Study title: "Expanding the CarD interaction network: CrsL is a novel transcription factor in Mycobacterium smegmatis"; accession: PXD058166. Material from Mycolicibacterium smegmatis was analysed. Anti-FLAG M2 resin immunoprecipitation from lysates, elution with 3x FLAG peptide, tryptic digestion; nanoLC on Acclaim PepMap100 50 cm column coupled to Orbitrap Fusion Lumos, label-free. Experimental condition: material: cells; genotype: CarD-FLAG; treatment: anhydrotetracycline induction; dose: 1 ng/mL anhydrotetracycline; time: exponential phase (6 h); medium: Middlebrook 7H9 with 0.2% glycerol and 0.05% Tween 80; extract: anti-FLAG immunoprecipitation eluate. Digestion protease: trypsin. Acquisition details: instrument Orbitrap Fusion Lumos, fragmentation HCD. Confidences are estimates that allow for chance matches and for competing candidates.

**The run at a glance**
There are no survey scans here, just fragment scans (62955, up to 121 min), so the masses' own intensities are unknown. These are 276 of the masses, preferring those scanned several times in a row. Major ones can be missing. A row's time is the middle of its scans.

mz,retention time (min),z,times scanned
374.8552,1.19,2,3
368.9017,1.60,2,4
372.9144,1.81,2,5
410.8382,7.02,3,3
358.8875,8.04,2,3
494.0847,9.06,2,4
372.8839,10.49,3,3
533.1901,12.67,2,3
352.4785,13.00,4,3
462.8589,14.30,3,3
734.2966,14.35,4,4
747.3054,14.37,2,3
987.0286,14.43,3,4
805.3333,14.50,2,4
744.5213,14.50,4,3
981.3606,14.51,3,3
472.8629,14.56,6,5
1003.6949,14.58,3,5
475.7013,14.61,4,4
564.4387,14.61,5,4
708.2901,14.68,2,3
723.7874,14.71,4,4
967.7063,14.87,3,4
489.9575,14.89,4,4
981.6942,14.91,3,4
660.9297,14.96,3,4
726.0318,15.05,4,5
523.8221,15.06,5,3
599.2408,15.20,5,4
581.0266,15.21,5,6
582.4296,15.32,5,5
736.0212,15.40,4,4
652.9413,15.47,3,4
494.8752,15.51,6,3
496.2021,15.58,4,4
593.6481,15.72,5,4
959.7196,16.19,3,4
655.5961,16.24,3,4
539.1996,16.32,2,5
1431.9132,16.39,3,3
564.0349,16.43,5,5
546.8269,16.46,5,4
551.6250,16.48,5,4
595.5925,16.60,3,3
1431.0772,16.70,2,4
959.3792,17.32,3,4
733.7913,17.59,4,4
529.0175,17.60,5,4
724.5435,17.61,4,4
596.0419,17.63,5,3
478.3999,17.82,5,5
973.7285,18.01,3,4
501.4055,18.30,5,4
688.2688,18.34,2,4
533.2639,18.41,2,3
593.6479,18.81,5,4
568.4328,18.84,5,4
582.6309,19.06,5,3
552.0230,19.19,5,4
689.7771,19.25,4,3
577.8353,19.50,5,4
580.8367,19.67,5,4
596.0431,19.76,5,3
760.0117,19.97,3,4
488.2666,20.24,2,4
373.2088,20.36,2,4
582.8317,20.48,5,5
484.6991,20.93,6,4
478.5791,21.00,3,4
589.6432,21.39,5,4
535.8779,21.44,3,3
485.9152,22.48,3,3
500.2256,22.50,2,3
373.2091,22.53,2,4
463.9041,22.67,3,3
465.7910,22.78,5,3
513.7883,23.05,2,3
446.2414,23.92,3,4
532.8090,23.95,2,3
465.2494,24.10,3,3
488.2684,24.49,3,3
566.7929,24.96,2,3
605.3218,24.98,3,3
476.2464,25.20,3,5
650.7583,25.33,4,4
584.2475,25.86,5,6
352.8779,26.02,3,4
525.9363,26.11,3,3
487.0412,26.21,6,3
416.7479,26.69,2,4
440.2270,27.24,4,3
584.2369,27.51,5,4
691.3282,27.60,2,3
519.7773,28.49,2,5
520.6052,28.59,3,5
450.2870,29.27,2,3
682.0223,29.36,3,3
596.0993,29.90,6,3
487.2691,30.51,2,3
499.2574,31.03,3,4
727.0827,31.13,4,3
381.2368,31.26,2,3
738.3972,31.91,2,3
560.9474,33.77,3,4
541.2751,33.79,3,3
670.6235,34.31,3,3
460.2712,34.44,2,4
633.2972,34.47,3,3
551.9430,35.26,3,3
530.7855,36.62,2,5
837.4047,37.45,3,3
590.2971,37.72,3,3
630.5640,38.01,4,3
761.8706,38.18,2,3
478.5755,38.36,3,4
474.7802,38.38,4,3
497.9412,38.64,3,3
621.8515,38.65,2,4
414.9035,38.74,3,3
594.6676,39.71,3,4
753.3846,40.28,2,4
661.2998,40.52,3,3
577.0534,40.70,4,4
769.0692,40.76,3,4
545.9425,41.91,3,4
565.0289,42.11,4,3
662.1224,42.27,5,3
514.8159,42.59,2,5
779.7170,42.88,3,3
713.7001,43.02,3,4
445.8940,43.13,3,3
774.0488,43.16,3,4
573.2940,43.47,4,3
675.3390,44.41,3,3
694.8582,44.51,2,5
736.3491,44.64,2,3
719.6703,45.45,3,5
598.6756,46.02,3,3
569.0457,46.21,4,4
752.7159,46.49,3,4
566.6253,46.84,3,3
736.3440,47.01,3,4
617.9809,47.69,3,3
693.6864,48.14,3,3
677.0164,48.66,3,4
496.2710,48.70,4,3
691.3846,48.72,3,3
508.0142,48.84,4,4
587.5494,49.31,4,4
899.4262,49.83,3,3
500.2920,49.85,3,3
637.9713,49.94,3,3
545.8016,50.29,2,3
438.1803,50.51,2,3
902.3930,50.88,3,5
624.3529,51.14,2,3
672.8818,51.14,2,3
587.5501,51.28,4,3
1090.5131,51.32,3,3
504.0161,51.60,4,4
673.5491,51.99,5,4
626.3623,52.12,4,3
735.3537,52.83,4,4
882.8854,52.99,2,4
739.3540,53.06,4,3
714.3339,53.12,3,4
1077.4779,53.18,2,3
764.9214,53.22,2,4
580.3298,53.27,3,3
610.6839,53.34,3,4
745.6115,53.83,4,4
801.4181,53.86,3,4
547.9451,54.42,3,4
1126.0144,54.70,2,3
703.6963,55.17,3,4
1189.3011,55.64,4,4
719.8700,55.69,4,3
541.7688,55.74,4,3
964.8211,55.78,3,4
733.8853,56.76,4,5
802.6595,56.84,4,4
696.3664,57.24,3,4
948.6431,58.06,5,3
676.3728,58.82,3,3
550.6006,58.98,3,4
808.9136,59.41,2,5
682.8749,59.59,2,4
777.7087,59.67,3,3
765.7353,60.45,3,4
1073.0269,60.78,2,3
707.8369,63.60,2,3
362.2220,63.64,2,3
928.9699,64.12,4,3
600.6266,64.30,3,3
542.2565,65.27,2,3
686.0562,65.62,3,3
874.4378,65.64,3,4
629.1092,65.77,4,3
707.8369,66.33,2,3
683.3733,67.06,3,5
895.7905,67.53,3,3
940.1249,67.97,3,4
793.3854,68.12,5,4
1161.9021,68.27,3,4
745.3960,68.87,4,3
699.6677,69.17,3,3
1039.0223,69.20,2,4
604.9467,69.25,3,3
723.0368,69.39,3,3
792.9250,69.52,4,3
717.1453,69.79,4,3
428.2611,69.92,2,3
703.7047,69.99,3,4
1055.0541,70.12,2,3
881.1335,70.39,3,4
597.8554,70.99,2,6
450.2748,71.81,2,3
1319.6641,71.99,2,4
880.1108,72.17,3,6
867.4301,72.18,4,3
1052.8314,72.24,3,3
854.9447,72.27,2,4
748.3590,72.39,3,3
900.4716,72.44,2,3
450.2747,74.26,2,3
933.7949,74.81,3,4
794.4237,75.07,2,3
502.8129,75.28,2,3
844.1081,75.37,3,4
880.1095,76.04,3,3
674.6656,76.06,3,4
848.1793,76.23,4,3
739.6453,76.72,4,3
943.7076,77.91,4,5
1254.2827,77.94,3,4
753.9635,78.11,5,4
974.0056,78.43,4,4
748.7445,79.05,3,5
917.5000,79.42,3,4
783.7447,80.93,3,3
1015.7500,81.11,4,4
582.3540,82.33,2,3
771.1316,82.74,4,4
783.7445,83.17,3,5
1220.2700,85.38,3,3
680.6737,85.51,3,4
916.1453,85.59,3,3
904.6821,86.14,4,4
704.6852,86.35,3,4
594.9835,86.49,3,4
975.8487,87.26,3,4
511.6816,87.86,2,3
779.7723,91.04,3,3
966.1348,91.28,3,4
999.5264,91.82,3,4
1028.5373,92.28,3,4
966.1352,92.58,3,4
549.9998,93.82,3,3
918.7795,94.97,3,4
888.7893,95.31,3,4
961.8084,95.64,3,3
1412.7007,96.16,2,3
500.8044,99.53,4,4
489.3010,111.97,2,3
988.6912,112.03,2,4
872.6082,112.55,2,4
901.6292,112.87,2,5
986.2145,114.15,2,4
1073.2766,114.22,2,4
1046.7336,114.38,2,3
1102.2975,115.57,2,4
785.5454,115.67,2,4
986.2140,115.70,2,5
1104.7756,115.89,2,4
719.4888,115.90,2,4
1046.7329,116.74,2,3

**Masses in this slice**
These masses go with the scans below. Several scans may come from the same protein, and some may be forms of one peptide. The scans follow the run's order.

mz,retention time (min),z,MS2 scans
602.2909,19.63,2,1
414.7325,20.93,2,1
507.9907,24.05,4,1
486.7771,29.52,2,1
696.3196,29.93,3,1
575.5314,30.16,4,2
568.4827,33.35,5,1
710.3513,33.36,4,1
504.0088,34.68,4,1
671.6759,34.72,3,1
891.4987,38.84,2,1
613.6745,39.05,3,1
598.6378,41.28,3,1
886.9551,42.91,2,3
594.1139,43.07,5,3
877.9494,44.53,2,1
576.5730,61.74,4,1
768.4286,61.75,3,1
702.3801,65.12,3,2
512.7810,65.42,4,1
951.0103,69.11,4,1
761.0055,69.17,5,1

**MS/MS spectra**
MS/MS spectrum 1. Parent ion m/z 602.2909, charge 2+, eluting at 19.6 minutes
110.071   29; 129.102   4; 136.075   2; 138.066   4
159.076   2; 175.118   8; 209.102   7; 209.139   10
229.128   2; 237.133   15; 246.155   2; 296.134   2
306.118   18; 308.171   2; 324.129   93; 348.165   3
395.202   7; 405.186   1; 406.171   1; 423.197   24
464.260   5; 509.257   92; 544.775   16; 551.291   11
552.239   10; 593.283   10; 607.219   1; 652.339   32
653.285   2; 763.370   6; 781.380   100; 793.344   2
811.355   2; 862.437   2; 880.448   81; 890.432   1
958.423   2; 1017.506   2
Labelled peaks: 175.118 [y1 +R]; 246.155 [y2 +A]; 464.260 [y4 +AF]; 551.291 [y5 +S]; 652.339 [y6 +T]; 781.380 [y7 +E]; 880.448 [y8 +V]; 1017.506 [y9 +H]; 509.257 [y9²⁺]; 544.775 [y10²⁺ +A]; 324.129 [b3 +DAH]; 423.197 [b4 +V]; 552.239 [b5 +E]; 653.285 [b6 +T]; 811.355 [b8 +SA]; 958.423 [b9 +F]; 229.128 [y2-NH3]; 763.370 [y7-H2O]; 862.437 [y8-H2O]; 306.118 [b3-H2O]; 405.186 [b4-H2O]; 793.344 [b8-H2O]; 159.076 [a2]; 296.134 [a3]; 395.202 [a4]; 593.283 [precursor-H2O²⁺]; 209.102 [internal-AH]; 209.139 [internal-HV-CO]; 237.133 [internal-HV]; 308.171 [internal-AHV]; 110.071 [immonium H]
First choice: DAHVETSAFAR
How sure: near certain
Source protein: DNA-directed RNA polymerase subunit beta' (rpoC, A0QS66)

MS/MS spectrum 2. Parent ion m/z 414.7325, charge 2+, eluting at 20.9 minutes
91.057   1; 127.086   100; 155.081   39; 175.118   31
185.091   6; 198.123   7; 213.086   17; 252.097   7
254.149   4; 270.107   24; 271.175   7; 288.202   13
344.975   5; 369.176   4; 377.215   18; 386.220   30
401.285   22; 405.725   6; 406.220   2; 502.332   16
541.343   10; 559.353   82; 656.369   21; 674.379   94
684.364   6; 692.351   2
Labelled peaks: 175.118 [y1 +R]; 288.202 [y2 +I]; 401.285 [y3 +L]; 502.332 [y4 +T]; 559.353 [y5 +G]; 674.379 [y6 +D]; 386.220 [y7²⁺ +P]; 155.081 [b2 +GP]; 270.107 [b3 +D]; 271.175 [y2-NH3]; 541.343 [y5-H2O]; 656.369 [y6-H2O]; 377.215 [y7-H2O²⁺]; 252.097 [b3-H2O]; 127.086 [a2]; 405.725 [precursor-H2O²⁺]; 406.220 [precursor-NH3²⁺]; 185.091 [internal-PD-CO]; 213.086 [internal-PD]
First choice: GPDGTLIR
How sure: near certain
Source protein: DNA-directed RNA polymerase subunit beta' (rpoC, A0QS66)

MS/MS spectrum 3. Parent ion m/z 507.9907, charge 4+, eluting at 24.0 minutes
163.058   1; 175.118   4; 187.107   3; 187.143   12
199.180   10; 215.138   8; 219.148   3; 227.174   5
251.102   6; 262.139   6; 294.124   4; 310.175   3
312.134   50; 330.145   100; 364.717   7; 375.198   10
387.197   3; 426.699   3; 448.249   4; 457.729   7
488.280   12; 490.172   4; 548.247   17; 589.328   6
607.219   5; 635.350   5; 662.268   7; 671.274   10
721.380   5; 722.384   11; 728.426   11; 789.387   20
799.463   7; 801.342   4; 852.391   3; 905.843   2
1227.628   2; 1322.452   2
Labelled peaks: 175.118 [y1 +R]; 375.198 [y3 +AE]; 488.280 [y4 +L]; 589.328 [y5 +T]; 671.274 [b11²⁺]; 662.268 [b11-H2O²⁺]
First choice: EHDC[Carbamidomethyl]ETERGINVTLAER
How sure: very likely
Source protein: DNA-directed RNA polymerase subunit beta' (rpoC, A0QS66)

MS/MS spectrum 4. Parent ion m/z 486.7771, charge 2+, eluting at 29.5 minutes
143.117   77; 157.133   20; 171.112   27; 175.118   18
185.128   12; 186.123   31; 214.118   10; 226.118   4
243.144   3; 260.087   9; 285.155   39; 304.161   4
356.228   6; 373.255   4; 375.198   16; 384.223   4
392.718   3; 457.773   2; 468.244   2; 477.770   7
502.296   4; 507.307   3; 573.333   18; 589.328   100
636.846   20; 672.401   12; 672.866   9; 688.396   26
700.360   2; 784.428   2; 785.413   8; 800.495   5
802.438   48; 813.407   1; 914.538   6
Against scan 3, this peptide measures about 1056.39 Da lighter. Recurring here: that scan's y1, y3 and y5.
Labelled peaks: 175.118 [y1 +R]; 304.161 [y2 +E]; 375.198 [y3 +A]; 589.328 [y5 +TL]; 688.396 [y6 +V]; 802.438 [y7 +N]; 171.112 [b2 +GI]; 285.155 [b3 +N]; 384.223 [b4 +V]; 784.428 [y7-H2O]; 785.413 [y7-NH3]; 392.718 [y7-H2O²⁺]; 468.244 [b5-NH3]; 143.117 [a2]; 356.228 [a4]; 477.770 [precursor-H2O²⁺]; 186.123 [internal-NV-CO]; 214.118 [internal-NV]
First choice: GINVTLAER
How sure: near certain
Source protein: DNA-directed RNA polymerase subunit beta' (rpoC, A0QS66)
Probably mixed in: LASGDVNKVAEVVR (3+), giving 185.128 [b2]; 373.255 [y3]; 502.296 [y4]; 573.333 [y5]; 672.401 [y6]; 800.495 [y7]; 914.538 [y8]

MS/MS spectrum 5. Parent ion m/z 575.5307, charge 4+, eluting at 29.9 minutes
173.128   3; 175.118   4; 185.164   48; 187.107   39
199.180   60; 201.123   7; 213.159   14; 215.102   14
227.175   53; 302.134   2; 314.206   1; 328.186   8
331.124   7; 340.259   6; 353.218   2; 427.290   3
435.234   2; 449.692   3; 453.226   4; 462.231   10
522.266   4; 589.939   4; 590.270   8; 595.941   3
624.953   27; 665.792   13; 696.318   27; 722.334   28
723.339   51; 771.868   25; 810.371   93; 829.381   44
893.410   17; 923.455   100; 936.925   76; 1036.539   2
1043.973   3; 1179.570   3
Labelled peaks: 175.118 [y1 +R]; 665.792 [y10²⁺]; 722.334 [y11²⁺ +I]; 771.868 [y12²⁺ +V]; 829.381 [y13²⁺ +D]; 893.410 [y14²⁺ +Q]; 595.941 [y14³⁺]; 936.925 [y15²⁺ +S]; 624.953 [y15³⁺]; 1043.973 [y17²⁺ +DV]; 696.318 [y17³⁺]; 213.159 [b2 +LV]; 328.186 [b3 +D]; 185.164 [a2]; 187.107 [internal-VS]; 215.102 [internal-VD]; 302.134 [internal-DVS]; 331.124 [internal-SQD]
First choice: LVDVSQDVIVREHDC[Carbamidomethyl]ETER
How sure: near certain
Source protein: DNA-directed RNA polymerase subunit beta' (rpoC, A0QS66)

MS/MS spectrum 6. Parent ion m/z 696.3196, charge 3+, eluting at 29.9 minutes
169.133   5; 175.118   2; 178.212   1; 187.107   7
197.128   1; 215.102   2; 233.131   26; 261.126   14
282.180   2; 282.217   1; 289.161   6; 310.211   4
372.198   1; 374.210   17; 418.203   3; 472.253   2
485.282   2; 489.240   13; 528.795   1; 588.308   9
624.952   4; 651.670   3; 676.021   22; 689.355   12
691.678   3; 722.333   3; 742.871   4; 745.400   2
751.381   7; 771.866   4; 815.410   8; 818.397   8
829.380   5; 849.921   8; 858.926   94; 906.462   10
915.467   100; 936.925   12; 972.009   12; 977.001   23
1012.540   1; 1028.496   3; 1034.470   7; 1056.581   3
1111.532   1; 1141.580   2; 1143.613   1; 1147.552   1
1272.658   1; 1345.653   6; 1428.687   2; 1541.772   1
Relative to scan 5, the neutral mass is about 212.16 Da lighter. Recurring here: that scan's y1, y11²⁺, y12²⁺, y13²⁺, y15²⁺ and y15³⁺.
Labelled peaks: 175.118 [y1 +R]; 722.333 [y11²⁺]; 771.866 [y12²⁺ +V]; 829.380 [y13²⁺ +D]; 936.925 [y15²⁺ +SQ]; 624.952 [y15³⁺]; 215.102 [b2 +DV]; 1012.540 [b9]; 1141.580 [b10 +E]; 187.107 [a2]
First choice: DVSQDVIVREHDC[Carbamidomethyl]ETER
How sure: very likely
Source protein: DNA-directed RNA polymerase subunit beta' (rpoC, A0QS66)

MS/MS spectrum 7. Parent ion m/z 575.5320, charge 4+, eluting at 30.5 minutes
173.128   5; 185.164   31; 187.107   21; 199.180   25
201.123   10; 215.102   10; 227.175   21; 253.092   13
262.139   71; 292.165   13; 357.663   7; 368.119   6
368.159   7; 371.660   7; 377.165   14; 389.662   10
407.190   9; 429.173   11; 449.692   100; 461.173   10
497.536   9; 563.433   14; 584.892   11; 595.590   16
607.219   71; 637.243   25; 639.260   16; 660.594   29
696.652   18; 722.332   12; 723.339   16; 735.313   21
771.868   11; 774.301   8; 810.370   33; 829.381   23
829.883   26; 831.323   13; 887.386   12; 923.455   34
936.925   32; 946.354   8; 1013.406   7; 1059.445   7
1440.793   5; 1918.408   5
The same precursor as scan 5. Shared peaks include that scan's y11²⁺, y12²⁺, y13²⁺ and y15²⁺.
Labelled peaks: 946.354 [y7]; 722.332 [y11²⁺]; 771.868 [y12²⁺ +V]; 829.381 [y13²⁺ +D]; 936.925 [y15²⁺ +SQ]; 185.164 [a2]; 829.883 [y13²⁺ iso1]
First choice: LVDVSQDVIVREHDC[Carbamidomethyl]ETER
How sure: very likely
Source protein: DNA-directed RNA polymerase subunit beta' (rpoC, A0QS66)

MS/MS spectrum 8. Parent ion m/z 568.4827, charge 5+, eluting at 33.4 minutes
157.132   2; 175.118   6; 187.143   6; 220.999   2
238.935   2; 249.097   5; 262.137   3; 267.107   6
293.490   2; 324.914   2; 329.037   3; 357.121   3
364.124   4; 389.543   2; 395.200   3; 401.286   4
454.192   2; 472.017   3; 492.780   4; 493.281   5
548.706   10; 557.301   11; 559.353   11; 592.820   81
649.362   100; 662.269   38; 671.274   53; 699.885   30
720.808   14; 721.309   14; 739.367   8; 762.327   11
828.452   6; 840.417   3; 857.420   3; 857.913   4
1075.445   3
Relative to scan 2, this peptide measures about 2009.93 Da heavier. Recurring here: scan 2's y1, y3 and y5.
Labelled peaks: 175.118 [y1 +R]; 401.286 [y3 +LI]; 559.353 [y5 +GT]; 828.452 [y8 +GPD]; 492.780 [y9²⁺ +R]; 557.301 [y10²⁺ +E]; 592.820 [y11²⁺ +A]; 649.362 [y12²⁺ +L]; 699.885 [y13²⁺ +T]; 267.107 [b2 +EH]; 671.274 [b11²⁺]; 720.808 [b12²⁺ +V]; 249.097 [b2-H2O]; 364.124 [b3-H2O]; 548.706 [b9-H2O²⁺]; 662.269 [b11-H2O²⁺]; 762.327 [b13-H2O²⁺]; 493.281 [y9²⁺ iso1]; 721.309 [b12²⁺ iso1]
First choice: EHDC[Carbamidomethyl]ETERGINVTLAERGPDGTLIR
How sure: very likely
Source protein: DNA-directed RNA polymerase subunit beta' (rpoC, A0QS66)

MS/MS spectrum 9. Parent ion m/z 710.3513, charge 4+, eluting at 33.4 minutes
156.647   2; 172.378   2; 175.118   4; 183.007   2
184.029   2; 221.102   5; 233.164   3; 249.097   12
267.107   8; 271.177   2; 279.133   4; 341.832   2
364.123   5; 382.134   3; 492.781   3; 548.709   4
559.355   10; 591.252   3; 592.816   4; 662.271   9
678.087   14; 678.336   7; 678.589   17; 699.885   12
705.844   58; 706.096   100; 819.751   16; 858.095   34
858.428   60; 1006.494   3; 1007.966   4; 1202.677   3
The same neutral mass as scan 8, in a different charge state and at about the same time. Shared peaks include that scan's b2, y1, y5, y9²⁺, y11²⁺ and y13²⁺.
Labelled peaks: 175.118 [y1 +R]; 559.355 [y5]; 492.781 [y9²⁺]; 592.816 [y11²⁺ +AE]; 699.885 [y13²⁺ +TL]; 819.751 [y22³⁺]; 858.095 [y23³⁺ +D]; 678.087 [y24⁴⁺ +H]; 267.107 [b2 +EH]; 382.134 [b3 +D]; 271.177 [y2-NH3]; 249.097 [b2-H2O]; 364.123 [b3-H2O]; 548.709 [b9-H2O²⁺]; 662.271 [b11-H2O²⁺]; 705.844 [precursor-H2O⁴⁺]; 706.096 [precursor-NH3⁴⁺]; 678.336 [y24⁴⁺ iso1]; 678.589 [y24⁴⁺ iso2]; 858.428 [y23³⁺ iso1]
First choice: EHDC[Carbamidomethyl]ETERGINVTLAERGPDGTLIR
How sure: very likely
Source protein: DNA-directed RNA polymerase subunit beta' (rpoC, A0QS66)

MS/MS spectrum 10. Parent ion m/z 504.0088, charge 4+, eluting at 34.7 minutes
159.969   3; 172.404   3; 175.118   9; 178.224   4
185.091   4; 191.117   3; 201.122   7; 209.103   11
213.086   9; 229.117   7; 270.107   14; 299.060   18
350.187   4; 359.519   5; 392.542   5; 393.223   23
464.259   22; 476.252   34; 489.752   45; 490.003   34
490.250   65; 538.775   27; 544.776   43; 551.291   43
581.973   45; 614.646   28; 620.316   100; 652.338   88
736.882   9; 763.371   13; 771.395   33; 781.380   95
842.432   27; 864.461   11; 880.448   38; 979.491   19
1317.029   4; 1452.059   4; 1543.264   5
Against scan 1, the neutral mass is about 809.44 Da heavier. Shared peaks include scan 1's y1, y4, y5, y6, y7, y8 and y10²⁺.
Labelled peaks: 175.118 [y1 +R]; 393.223 [y3 +FA]; 464.259 [y4 +A]; 551.291 [y5 +S]; 652.338 [y6 +T]; 781.380 [y7 +E]; 880.448 [y8 +V]; 544.776 [y10²⁺ +AH]; 736.882 [y13²⁺ +IRD]; 581.973 [y16³⁺ +GTL]; 620.316 [y17³⁺ +D]; 270.107 [b3 +GPD]; 763.371 [y7-H2O]; 489.752 [b10-H2O²⁺]; 185.091 [internal-PD-CO]; 201.122 [internal-VE-CO]; 209.103 [internal-AH]; 213.086 [internal-PD]; 229.117 [internal-VE]
First choice: GPDGTLIRDAHVETSAFAR
How sure: near certain
Source protein: DNA-directed RNA polymerase subunit beta' (rpoC, A0QS66)

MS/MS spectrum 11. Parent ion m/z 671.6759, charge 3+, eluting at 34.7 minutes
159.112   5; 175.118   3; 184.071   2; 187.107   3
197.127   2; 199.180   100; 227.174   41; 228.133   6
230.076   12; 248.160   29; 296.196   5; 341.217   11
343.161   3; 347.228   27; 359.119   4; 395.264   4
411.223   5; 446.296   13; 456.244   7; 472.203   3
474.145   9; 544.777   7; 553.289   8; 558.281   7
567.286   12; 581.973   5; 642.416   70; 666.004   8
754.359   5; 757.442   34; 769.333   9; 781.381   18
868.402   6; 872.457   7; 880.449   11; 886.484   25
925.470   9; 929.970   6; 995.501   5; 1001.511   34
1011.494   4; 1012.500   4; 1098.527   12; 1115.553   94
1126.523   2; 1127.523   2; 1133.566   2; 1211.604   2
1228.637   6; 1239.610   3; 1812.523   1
Same neutral mass as scan 10, in a different charge state and at about the same time. The peaks in common include that scan's y1, y7, y8, y10²⁺ and y16³⁺.
Labelled peaks: 175.118 [y1 +R]; 781.381 [y7]; 880.449 [y8 +V]; 544.777 [y10²⁺ +AH]; 872.457 [y16²⁺]; 581.973 [y16³⁺]; 929.970 [y17²⁺ +D]; 925.470 [b9]; 1133.566 [b11 +AH]; 567.286 [b11²⁺]; 1115.553 [b11-H2O]; 558.281 [b11-H2O²⁺]; 666.004 [precursor-NH3³⁺]
First choice: GPDGTLIRDAHVETSAFAR
How sure: very likely
Source protein: DNA-directed RNA polymerase subunit beta' (rpoC, A0QS66)

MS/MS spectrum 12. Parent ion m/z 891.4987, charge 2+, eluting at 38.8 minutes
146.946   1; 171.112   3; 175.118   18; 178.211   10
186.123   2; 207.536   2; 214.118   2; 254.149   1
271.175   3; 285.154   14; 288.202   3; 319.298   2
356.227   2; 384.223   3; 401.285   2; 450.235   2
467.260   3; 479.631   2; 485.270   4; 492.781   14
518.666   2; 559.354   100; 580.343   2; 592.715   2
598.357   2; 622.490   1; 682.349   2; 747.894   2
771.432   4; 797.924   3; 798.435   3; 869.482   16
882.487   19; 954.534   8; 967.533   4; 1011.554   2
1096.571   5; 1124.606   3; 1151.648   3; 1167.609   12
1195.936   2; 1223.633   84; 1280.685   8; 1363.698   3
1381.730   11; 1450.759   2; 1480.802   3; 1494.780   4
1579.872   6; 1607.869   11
Compared with scan 4, the neutral mass is about 809.44 Da heavier. Shared peaks include that scan's b2, b3, b4 and y1.
Labelled peaks: 175.118 [y1 +R]; 288.202 [y2 +I]; 401.285 [y3 +L]; 559.354 [y5 +GT]; 771.432 [y7 +PD]; 492.781 [y9²⁺ +RG]; 171.112 [b2 +GI]; 285.154 [b3 +N]; 384.223 [b4 +V]; 485.270 [b5 +T]; 598.357 [b6 +L]; 798.435 [b8 +AE]; 954.534 [b9 +R]; 1011.554 [b10 +G]; 1223.633 [b12 +PD]; 1494.780 [b15 +GTL]; 747.894 [b15²⁺]; 1607.869 [b16 +I]; 271.175 [y2-NH3]; 967.533 [y9-NH3]; 1096.571 [y10-NH3]; 1167.609 [y11-NH3]; 1480.802 [y14-NH3]; 797.924 [y15-NH3²⁺]; 467.260 [b5-H2O]; 580.343 [b6-H2O]; 1363.698 [b14-H2O]; 682.349 [b14-H2O²⁺]; 356.227 [a4]; 1579.872 [a16]; 882.487 [precursor-H2O²⁺]; 186.123 [internal-NV-CO]; 214.118 [internal-NV]
First choice: GINVTLAERGPDGTLIR
How sure: near certain
Source protein: DNA-directed RNA polymerase subunit beta' (rpoC, A0QS66)

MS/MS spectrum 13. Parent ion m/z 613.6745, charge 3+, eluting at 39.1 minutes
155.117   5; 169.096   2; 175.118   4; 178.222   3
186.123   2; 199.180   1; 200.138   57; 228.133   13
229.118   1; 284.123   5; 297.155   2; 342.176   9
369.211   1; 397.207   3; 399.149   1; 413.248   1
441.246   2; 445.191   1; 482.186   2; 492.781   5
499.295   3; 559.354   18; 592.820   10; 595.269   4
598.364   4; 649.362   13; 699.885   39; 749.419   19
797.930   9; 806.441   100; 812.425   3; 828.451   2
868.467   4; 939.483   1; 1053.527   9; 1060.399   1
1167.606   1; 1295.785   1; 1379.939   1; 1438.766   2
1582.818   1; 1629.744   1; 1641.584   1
Against scan 12, this peptide measures about 57.02 Da heavier. Recurring here: that scan's y1, y5 and y9²⁺. Moved by the same mass: that scan's b2 to 228.133, b3 to 342.176, b4 to 441.246, y7 to 828.451 (y8 here).
Labelled peaks: 175.118 [y1 +R]; 559.354 [y5]; 828.451 [y8 +GPD]; 492.781 [y9²⁺ +R]; 592.820 [y11²⁺ +AE]; 649.362 [y12²⁺ +L]; 699.885 [y13²⁺ +T]; 749.419 [y14²⁺ +V]; 806.441 [y15²⁺ +N]; 228.133 [b2 +[Carbamidomethyl]-GI]; 342.176 [b3 +N]; 441.246 [b4 +V]; 1167.606 [y11-NH3]; 797.930 [y15-NH3²⁺]; 200.138 [a2]; 413.248 [a4]
First choice: [Carbamidomethyl]-GINVTLAERGPDGTLIR
How sure: toss-up
Source protein: DNA-directed RNA polymerase subunit beta' (rpoC, A0QS66), if the peptide is right

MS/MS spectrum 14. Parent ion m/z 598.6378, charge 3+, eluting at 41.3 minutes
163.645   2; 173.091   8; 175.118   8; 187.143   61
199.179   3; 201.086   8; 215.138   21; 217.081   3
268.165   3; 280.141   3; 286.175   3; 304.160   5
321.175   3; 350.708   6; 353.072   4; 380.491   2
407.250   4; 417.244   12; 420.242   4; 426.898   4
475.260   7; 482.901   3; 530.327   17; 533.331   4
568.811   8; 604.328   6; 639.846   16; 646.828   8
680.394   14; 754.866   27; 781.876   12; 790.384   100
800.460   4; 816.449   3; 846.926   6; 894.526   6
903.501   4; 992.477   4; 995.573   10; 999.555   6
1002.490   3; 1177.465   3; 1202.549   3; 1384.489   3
Labelled peaks: 175.118 [y1 +R]; 304.160 [y2 +E]; 417.244 [y3 +I]; 530.327 [y4 +I]; 800.460 [y7 +GNV]; 646.828 [y12²⁺]; 754.866 [y14²⁺ +TD]; 790.384 [y15²⁺ +A]; 846.926 [y16²⁺ +L]; 215.138 [b2 +TL]; 286.175 [b3 +A]; 781.876 [y15-NH3²⁺]; 268.165 [b3-H2O]; 187.143 [a2]; 173.091 [internal-AT]; 217.081 [internal-TD]
First choice: TLATDAVDANGNVIIER + a sodium ion in place of a proton (+21.982 Da) (site open)
How sure: very likely
Source protein: DNA-directed RNA polymerase subunit beta' (rpoC, A0QS66)

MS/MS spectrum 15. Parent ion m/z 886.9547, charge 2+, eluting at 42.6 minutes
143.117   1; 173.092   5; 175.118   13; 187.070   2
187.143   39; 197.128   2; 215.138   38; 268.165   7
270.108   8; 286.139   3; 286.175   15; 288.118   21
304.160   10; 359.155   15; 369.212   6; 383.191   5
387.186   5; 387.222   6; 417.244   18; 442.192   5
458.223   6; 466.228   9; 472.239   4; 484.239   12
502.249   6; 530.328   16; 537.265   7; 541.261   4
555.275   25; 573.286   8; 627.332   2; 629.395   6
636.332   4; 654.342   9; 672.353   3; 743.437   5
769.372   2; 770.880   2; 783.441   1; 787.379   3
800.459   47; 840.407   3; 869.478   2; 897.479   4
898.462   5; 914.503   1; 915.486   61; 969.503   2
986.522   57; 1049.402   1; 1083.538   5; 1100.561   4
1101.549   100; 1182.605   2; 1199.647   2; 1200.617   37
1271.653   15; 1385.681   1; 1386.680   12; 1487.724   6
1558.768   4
Against scan 14, the neutral mass is about 21.00 Da lighter. The peaks in common include scan 14's b2, b3, y1, y2, y3, y4 and y7. Moved by the same mass, divided by the ion's charge: scan 14's y12²⁺ to 636.332.
Labelled peaks: 175.118 [y1 +R]; 304.160 [y2 +E]; 417.244 [y3 +I]; 530.328 [y4 +I]; 629.395 [y5 +V]; 743.437 [y6 +N]; 800.459 [y7 +G]; 915.486 [y8 +N[Deamidated]]; 986.522 [y9 +A]; 1101.549 [y10 +D]; 1200.617 [y11 +V]; 1271.653 [y12 +A]; 636.332 [y12²⁺]; 1386.680 [y13 +D]; 1487.724 [y14 +T]; 1558.768 [y15 +A]; 215.138 [b2 +TL]; 286.175 [b3 +A]; 387.222 [b4 +T]; 502.249 [b5 +D]; 573.286 [b6 +A]; 672.353 [b7 +V]; 787.379 [b8 +D]; 897.479 [y8-H2O]; 898.462 [y8-NH3]; 969.503 [y9-NH3]; 1083.538 [y10-H2O]; 1182.605 [y11-H2O]; 770.880 [y15-H2O²⁺]; 197.128 [b2-H2O]; 268.165 [b3-H2O]; 369.212 [b4-H2O]; 484.239 [b5-H2O]; 555.275 [b6-H2O]; 654.342 [b7-H2O]; 769.372 [b8-H2O]; 840.407 [b9-H2O]; 187.143 [a2]; 173.092 [internal-AT]; 187.070 [internal-DA]; 270.108 [internal-ATD-H2O]; 286.139 [internal-DAV]; 288.118 [internal-ATD]; 359.155 [internal-ATDA]; 387.186 [internal-TDAV]
First choice: TLATDAVDAN[Deamidated]GNVIIER
How sure: near certain
Source protein: DNA-directed RNA polymerase subunit beta' (rpoC, A0QS66)

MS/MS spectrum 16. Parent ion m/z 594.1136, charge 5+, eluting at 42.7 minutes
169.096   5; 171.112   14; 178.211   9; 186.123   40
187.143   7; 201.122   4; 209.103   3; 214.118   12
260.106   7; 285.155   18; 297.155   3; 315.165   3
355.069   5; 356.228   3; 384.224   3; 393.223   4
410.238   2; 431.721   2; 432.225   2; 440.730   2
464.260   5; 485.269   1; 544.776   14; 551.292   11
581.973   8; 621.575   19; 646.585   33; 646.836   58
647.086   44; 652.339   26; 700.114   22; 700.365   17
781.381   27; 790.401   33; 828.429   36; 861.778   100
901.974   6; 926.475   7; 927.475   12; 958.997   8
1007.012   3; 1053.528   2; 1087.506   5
Relative to scan 10, this peptide measures about 953.53 Da heavier. Shared peaks include that scan's y3, y4, y5, y6, y7, y10²⁺ and y16³⁺.
Labelled peaks: 393.223 [y3 +FAR]; 464.260 [y4 +A]; 551.292 [y5 +S]; 652.339 [y6 +T]; 781.381 [y7 +E]; 440.730 [y8²⁺ +V]; 544.776 [y10²⁺ +AH]; 581.973 [y16³⁺]; 1007.012 [y19²⁺ +GPD]; 790.401 [y22³⁺ +AER]; 861.778 [y24³⁺ +TL]; 171.112 [b2 +GI]; 285.155 [b3 +N]; 384.224 [b4 +V]; 485.269 [b5 +T]; 431.721 [y8-H2O²⁺]; 356.228 [a4]; 186.123 [internal-NV-CO]; 201.122 [internal-VT]; 209.103 [internal-AH]; 214.118 [internal-NV]; 297.155 [internal-NVT-H2O]; 315.165 [internal-NVT]
First choice: GINVTLAERGPDGTLIRDAHVETSAFAR
How sure: near certain
Source protein: DNA-directed RNA polymerase subunit beta' (rpoC, A0QS66)

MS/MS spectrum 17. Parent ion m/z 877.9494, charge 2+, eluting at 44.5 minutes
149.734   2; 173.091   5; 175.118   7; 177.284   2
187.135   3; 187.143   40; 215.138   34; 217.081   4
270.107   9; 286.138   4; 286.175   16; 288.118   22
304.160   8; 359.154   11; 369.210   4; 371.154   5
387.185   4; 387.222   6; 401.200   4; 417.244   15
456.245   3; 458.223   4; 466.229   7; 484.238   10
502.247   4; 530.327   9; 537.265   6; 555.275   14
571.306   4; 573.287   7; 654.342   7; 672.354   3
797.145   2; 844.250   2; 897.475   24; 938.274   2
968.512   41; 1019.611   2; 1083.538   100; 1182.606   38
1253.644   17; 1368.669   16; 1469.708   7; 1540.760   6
Labelled peaks: 175.118 [y1 +R]; 304.160 [y2 +E]; 417.244 [y3 +I]; 530.327 [y4 +I]; 897.475 [y8]; 968.512 [y9 +A]; 1083.538 [y10 +D]; 1182.606 [y11 +V]; 1253.644 [y12 +A]; 1368.669 [y13 +D]; 1469.708 [y14 +T]; 1540.760 [y15 +A]; 215.138 [b2 +TL]; 286.175 [b3 +A]; 387.222 [b4 +T]; 502.247 [b5 +D]; 573.287 [b6 +A]; 672.354 [b7 +V]; 369.210 [b4-H2O]; 484.238 [b5-H2O]; 555.275 [b6-H2O]; 654.342 [b7-H2O]; 187.143 [a2]; 173.091 [internal-AT]; 217.081 [internal-TD]; 270.107 [internal-ATD-H2O]; 286.138 [internal-DAV]; 288.118 [internal-ATD]; 359.154 [internal-ATDA]; 387.185 [internal-TDAV]; 401.200 [internal-LATD]
First choice: TLATDAVDAN[Ammonia-loss]GNVIIER
How sure: long shot
Alternative assignments: TLATDAVDANGN[Ammonia-loss]VIIER - long shot
Source protein: DNA-directed RNA polymerase subunit beta' (rpoC, A0QS66), if the peptide is right

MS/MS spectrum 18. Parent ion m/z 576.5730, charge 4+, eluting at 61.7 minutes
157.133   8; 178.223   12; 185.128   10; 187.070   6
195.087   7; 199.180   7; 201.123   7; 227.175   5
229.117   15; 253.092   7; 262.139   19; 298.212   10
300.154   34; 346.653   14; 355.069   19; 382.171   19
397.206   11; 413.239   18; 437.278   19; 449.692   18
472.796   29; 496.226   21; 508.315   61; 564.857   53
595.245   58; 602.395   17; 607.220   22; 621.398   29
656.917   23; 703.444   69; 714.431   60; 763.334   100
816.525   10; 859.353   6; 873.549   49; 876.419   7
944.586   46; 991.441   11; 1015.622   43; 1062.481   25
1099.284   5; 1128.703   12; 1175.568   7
Labelled peaks: 602.395 [y5]; 703.444 [y6 +T]; 816.525 [y7 +I]; 873.549 [y8 +G]; 437.278 [y8²⁺]; 944.586 [y9 +A]; 472.796 [y9²⁺]; 1015.622 [y10 +A]; 508.315 [y10²⁺]; 1128.703 [y11 +L]; 564.857 [y11²⁺]; 621.398 [y12²⁺ +L]; 656.917 [y13²⁺ +A]; 714.431 [y14²⁺ +D]; 195.087 [b2 +GH]; 595.245 [b6]; 346.653 [b7²⁺ +P]; 763.334 [b8 +A]; 382.171 [b8²⁺]; 876.419 [b9 +I]; 991.441 [b10 +D]; 496.226 [b10²⁺]; 1062.481 [b11 +A]; 1175.568 [b12 +L]; 157.133 [internal-AI-CO]; 185.128 [internal-AI]; 187.070 [internal-DA]; 199.180 [internal-LL-CO]; 201.123 [internal-TV]; 227.175 [internal-LL]; 229.117 [internal-DL]; 253.092 [internal-HD]; 298.212 [internal-ALL]; 300.154 [internal-AID]; 397.206 [internal-DPAI]; 413.239 [internal-IDAL]
First choice: GHDLGDPAIDALLAAGITTVKVR
How sure: near certain
Source protein: DNA-directed RNA polymerase subunit beta' (rpoC, A0QS66)

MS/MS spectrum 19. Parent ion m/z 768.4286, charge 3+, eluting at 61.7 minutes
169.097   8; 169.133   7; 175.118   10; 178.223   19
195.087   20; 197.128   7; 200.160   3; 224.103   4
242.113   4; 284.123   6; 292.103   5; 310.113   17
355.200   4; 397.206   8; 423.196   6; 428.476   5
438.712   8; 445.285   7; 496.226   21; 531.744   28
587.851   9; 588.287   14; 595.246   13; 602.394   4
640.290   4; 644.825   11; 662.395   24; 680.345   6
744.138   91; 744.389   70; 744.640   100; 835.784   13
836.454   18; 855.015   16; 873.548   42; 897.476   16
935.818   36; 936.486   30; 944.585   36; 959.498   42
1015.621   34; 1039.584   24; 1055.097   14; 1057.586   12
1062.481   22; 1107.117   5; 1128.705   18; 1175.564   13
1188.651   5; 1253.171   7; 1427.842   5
The same neutral mass as scan 18, in a different charge state and at about the same time. The peaks in common include scan 18's b10²⁺, b11, b12, y5, y8, y9, y10 and y11.
Labelled peaks: 175.118 [y1 +R]; 602.394 [y5]; 873.548 [y8 +GIT]; 944.585 [y9 +A]; 1015.621 [y10 +A]; 1128.705 [y11 +L]; 1427.842 [y14 +DAL]; 855.015 [y17²⁺ +PAI]; 1055.097 [y21²⁺]; 195.087 [b2 +GH]; 310.113 [b3 +D]; 423.196 [b4 +L]; 595.246 [b6 +GD]; 438.712 [b9²⁺ +PAI]; 496.226 [b10²⁺ +D]; 1062.481 [b11 +A]; 531.744 [b11²⁺]; 1175.564 [b12 +L]; 588.287 [b12²⁺]; 644.825 [b13²⁺ +L]; 680.345 [b14²⁺ +A]; 292.103 [b3-H2O]; 169.097 [internal-PA]; 284.123 [internal-DPA]; 397.206 [internal-DPAI]
First choice: GHDLGDPAIDALLAAGITTVKVR
How sure: near certain
Source protein: DNA-directed RNA polymerase subunit beta' (rpoC, A0QS66)

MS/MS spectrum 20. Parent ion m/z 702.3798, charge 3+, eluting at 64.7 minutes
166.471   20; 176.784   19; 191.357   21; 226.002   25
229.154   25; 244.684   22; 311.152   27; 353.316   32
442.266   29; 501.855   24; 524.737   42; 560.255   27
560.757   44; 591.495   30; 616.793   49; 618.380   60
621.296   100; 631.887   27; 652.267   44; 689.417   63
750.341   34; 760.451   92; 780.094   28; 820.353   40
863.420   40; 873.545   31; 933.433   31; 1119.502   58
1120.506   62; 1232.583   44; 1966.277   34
Labelled peaks: 618.380 [y6]; 689.417 [y7 +A]; 760.451 [y8 +A]; 873.545 [y9 +L]; 652.267 [b6]; 820.353 [b8 +PA]; 933.433 [b9 +I]; 524.737 [b10²⁺ +D]; 1119.502 [b11 +A]; 560.255 [b11²⁺]; 1232.583 [b12 +L]; 616.793 [b12²⁺]; 229.154 [y2-NH3]; 1120.506 [b11 iso1]
First choice: GH[Carbamidomethyl]DLGDPAIDALLAAGITTVK
How sure: long shot
Alternative assignments: [Carbamidomethyl]-GHDLGDPAIDALLAAGITTVK - long shot
Source protein: DNA-directed RNA polymerase subunit beta' (rpoC, A0QS66), if the peptide is right

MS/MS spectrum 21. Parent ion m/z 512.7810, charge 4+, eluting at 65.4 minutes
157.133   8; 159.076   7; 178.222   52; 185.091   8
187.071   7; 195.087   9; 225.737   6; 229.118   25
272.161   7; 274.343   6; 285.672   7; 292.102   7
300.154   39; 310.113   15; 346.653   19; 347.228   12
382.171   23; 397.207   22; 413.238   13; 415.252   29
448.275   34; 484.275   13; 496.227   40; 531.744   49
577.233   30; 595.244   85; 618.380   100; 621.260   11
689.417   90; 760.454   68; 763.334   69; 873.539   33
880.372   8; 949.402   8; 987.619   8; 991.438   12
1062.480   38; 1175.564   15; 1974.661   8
Compared with scan 18, this peptide measures about 255.17 Da lighter. Shared peaks include scan 18's b6, b7²⁺, b8, b8²⁺, b10, b10²⁺, b11 and b12. Moved by the same mass: scan 18's y5 to 347.228 (y3 here), y6 to 448.275 (y4 here), y8 to 618.380 (y6 here), y9 to 689.417 (y7 here), y10 to 760.454 (y8 here).
Labelled peaks: 347.228 [y3 +TVK]; 448.275 [y4 +T]; 618.380 [y6 +GI]; 689.417 [y7 +A]; 760.454 [y8 +A]; 873.539 [y9 +L]; 195.087 [b2 +GH]; 310.113 [b3 +D]; 595.244 [b6 +LGD]; 346.653 [b7²⁺ +P]; 763.334 [b8 +A]; 382.171 [b8²⁺]; 991.438 [b10 +ID]; 496.227 [b10²⁺]; 1062.480 [b11 +A]; 531.744 [b11²⁺]; 1175.564 [b12 +L]; 292.102 [b3-H2O]; 577.233 [b6-H2O]; 159.076 [internal-DA-CO]; 187.071 [internal-DA]; 229.118 [internal-DL]; 272.161 [internal-GIT]; 300.154 [internal-AID]; 397.207 [internal-DPAI]; 413.238 [internal-IDAL]; 415.252 [internal-ITTV]
First choice: GHDLGDPAIDALLAAGITTVK
How sure: near certain
Source protein: DNA-directed RNA polymerase subunit beta' (rpoC, A0QS66)

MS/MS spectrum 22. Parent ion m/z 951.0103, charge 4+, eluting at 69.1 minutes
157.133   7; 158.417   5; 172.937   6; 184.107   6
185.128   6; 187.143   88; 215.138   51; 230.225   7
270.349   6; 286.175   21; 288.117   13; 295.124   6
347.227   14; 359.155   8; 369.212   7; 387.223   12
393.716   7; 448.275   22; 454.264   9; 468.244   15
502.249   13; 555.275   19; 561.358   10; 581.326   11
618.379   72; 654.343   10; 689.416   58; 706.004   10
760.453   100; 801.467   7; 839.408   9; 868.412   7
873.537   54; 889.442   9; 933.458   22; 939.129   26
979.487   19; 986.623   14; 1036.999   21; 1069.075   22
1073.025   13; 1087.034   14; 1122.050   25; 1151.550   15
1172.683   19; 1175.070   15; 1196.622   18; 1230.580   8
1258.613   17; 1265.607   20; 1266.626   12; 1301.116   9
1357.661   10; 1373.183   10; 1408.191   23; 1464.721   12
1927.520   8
Relative to scan 21, this peptide measures about 1752.92 Da heavier. Recurring here: that scan's y3, y4, y6, y7, y8 and y9. Shifted by that mass, divided by the ion's charge: scan 21's b8²⁺ to 1258.613 (b25²⁺ here), b11²⁺ to 1408.191 (b28²⁺ here).
Labelled peaks: 347.227 [y3 +TVK]; 448.275 [y4 +T]; 561.358 [y5 +I]; 618.379 [y6 +G]; 689.416 [y7 +A]; 760.453 [y8 +A]; 873.537 [y9 +L]; 986.623 [y10 +L]; 1172.683 [y12 +DA]; 215.138 [b2 +TL]; 286.175 [b3 +A]; 387.223 [b4 +T]; 502.249 [b5 +D]; 1258.613 [b25²⁺]; 839.408 [b25³⁺]; 1408.191 [b28²⁺ +IDA]; 939.129 [b28³⁺]; 1464.721 [b29²⁺ +L]; 369.212 [b4-H2O]; 555.275 [b6-H2O]; 654.343 [b7-H2O]; 187.143 [a2]; 157.133 [internal-LA-CO]; 185.128 [internal-LA]; 288.117 [internal-ATD]; 359.155 [internal-ATDA]; 468.244 [internal-PAIDA]; 581.326 [internal-PAIDAL]
First choice: TLATDAVDANGNVIIERGHDLGDPAIDALLAAGITTVK
How sure: very likely
Source protein: DNA-directed RNA polymerase subunit beta' (rpoC, A0QS66)

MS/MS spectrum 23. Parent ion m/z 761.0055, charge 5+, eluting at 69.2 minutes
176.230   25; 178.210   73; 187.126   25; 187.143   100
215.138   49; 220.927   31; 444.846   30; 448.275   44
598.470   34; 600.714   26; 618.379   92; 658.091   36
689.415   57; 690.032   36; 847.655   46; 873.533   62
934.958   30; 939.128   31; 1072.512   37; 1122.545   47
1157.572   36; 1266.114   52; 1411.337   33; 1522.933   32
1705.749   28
The same neutral mass as scan 22, in a different charge state and at about the same time. Shared peaks include scan 22's b2, b28³⁺, y4, y6, y7 and y9.
Labelled peaks: 448.275 [y4]; 618.379 [y6 +GI]; 689.415 [y7 +A]; 873.533 [y9 +LA]; 215.138 [b2 +TL]; 939.128 [b28³⁺]; 187.143 [a2]
First choice: TLATDAVDANGNVIIERGHDLGDPAIDALLAAGITTVK
How sure: toss-up
Source protein: DNA-directed RNA polymerase subunit beta' (rpoC, A0QS66), if the peptide is right

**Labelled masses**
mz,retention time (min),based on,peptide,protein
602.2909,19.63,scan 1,DAHVETSAFAR,rpoC
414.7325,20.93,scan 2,GPDGTLIR,rpoC
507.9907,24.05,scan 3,EHDC[Carbamidomethyl]ETERGINVTLAER,rpoC
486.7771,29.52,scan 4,GINVTLAER,rpoC
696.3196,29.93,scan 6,DVSQDVIVREHDC[Carbamidomethyl]ETER,rpoC
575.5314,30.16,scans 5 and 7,LVDVSQDVIVREHDC[Carbamidomethyl]ETER,rpoC
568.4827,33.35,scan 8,EHDC[Carbamidomethyl]ETERGINVTLAERGPDGTLIR,rpoC
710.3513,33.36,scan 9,EHDC[Carbamidomethyl]ETERGINVTLAERGPDGTLIR,rpoC
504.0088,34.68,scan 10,GPDGTLIRDAHVETSAFAR,rpoC
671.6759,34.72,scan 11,GPDGTLIRDAHVETSAFAR,rpoC
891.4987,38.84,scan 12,GINVTLAERGPDGTLIR,rpoC
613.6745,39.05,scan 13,[Carbamidomethyl]-GINVTLAERGPDGTLIR (uncertain),"rpoC, if the peptide is right"
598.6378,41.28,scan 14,"TLATDAVDANGNVIIER plus a sodium ion in place of a proton (+21.982 Da), site not determined",rpoC
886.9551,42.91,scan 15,TLATDAVDAN[Deamidated]GNVIIER,rpoC
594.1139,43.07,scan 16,GINVTLAERGPDGTLIRDAHVETSAFAR,rpoC
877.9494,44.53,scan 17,TLATDAVDAN[Ammonia-loss]GNVIIER (only a guess),"rpoC, if the peptide is right"
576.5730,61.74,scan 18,GHDLGDPAIDALLAAGITTVKVR,rpoC
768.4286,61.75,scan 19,GHDLGDPAIDALLAAGITTVKVR,rpoC
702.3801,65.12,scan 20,GH[Carbamidomethyl]DLGDPAIDALLAAGITTVK (only a guess),"rpoC, if the peptide is right"
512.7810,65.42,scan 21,GHDLGDPAIDALLAAGITTVK,rpoC
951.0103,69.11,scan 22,TLATDAVDANGNVIIERGHDLGDPAIDALLAAGITTVK,rpoC
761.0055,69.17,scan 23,TLATDAVDANGNVIIERGHDLGDPAIDALLAAGITTVK (uncertain),"rpoC, if the peptide is right"

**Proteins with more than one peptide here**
- Scans 1, 2, 3, 4, 5, 6, 7, 8, 9, 10, 11, 12, 14, 15, 16, 18, 19, 21 and 22: 14 peptides of DNA-directed RNA polymerase subunit beta' (rpoC, A0QS66). These scans cover residues 876-962 of its 1317 residues. Scans 13, 17, 20 and 23 may belong here too.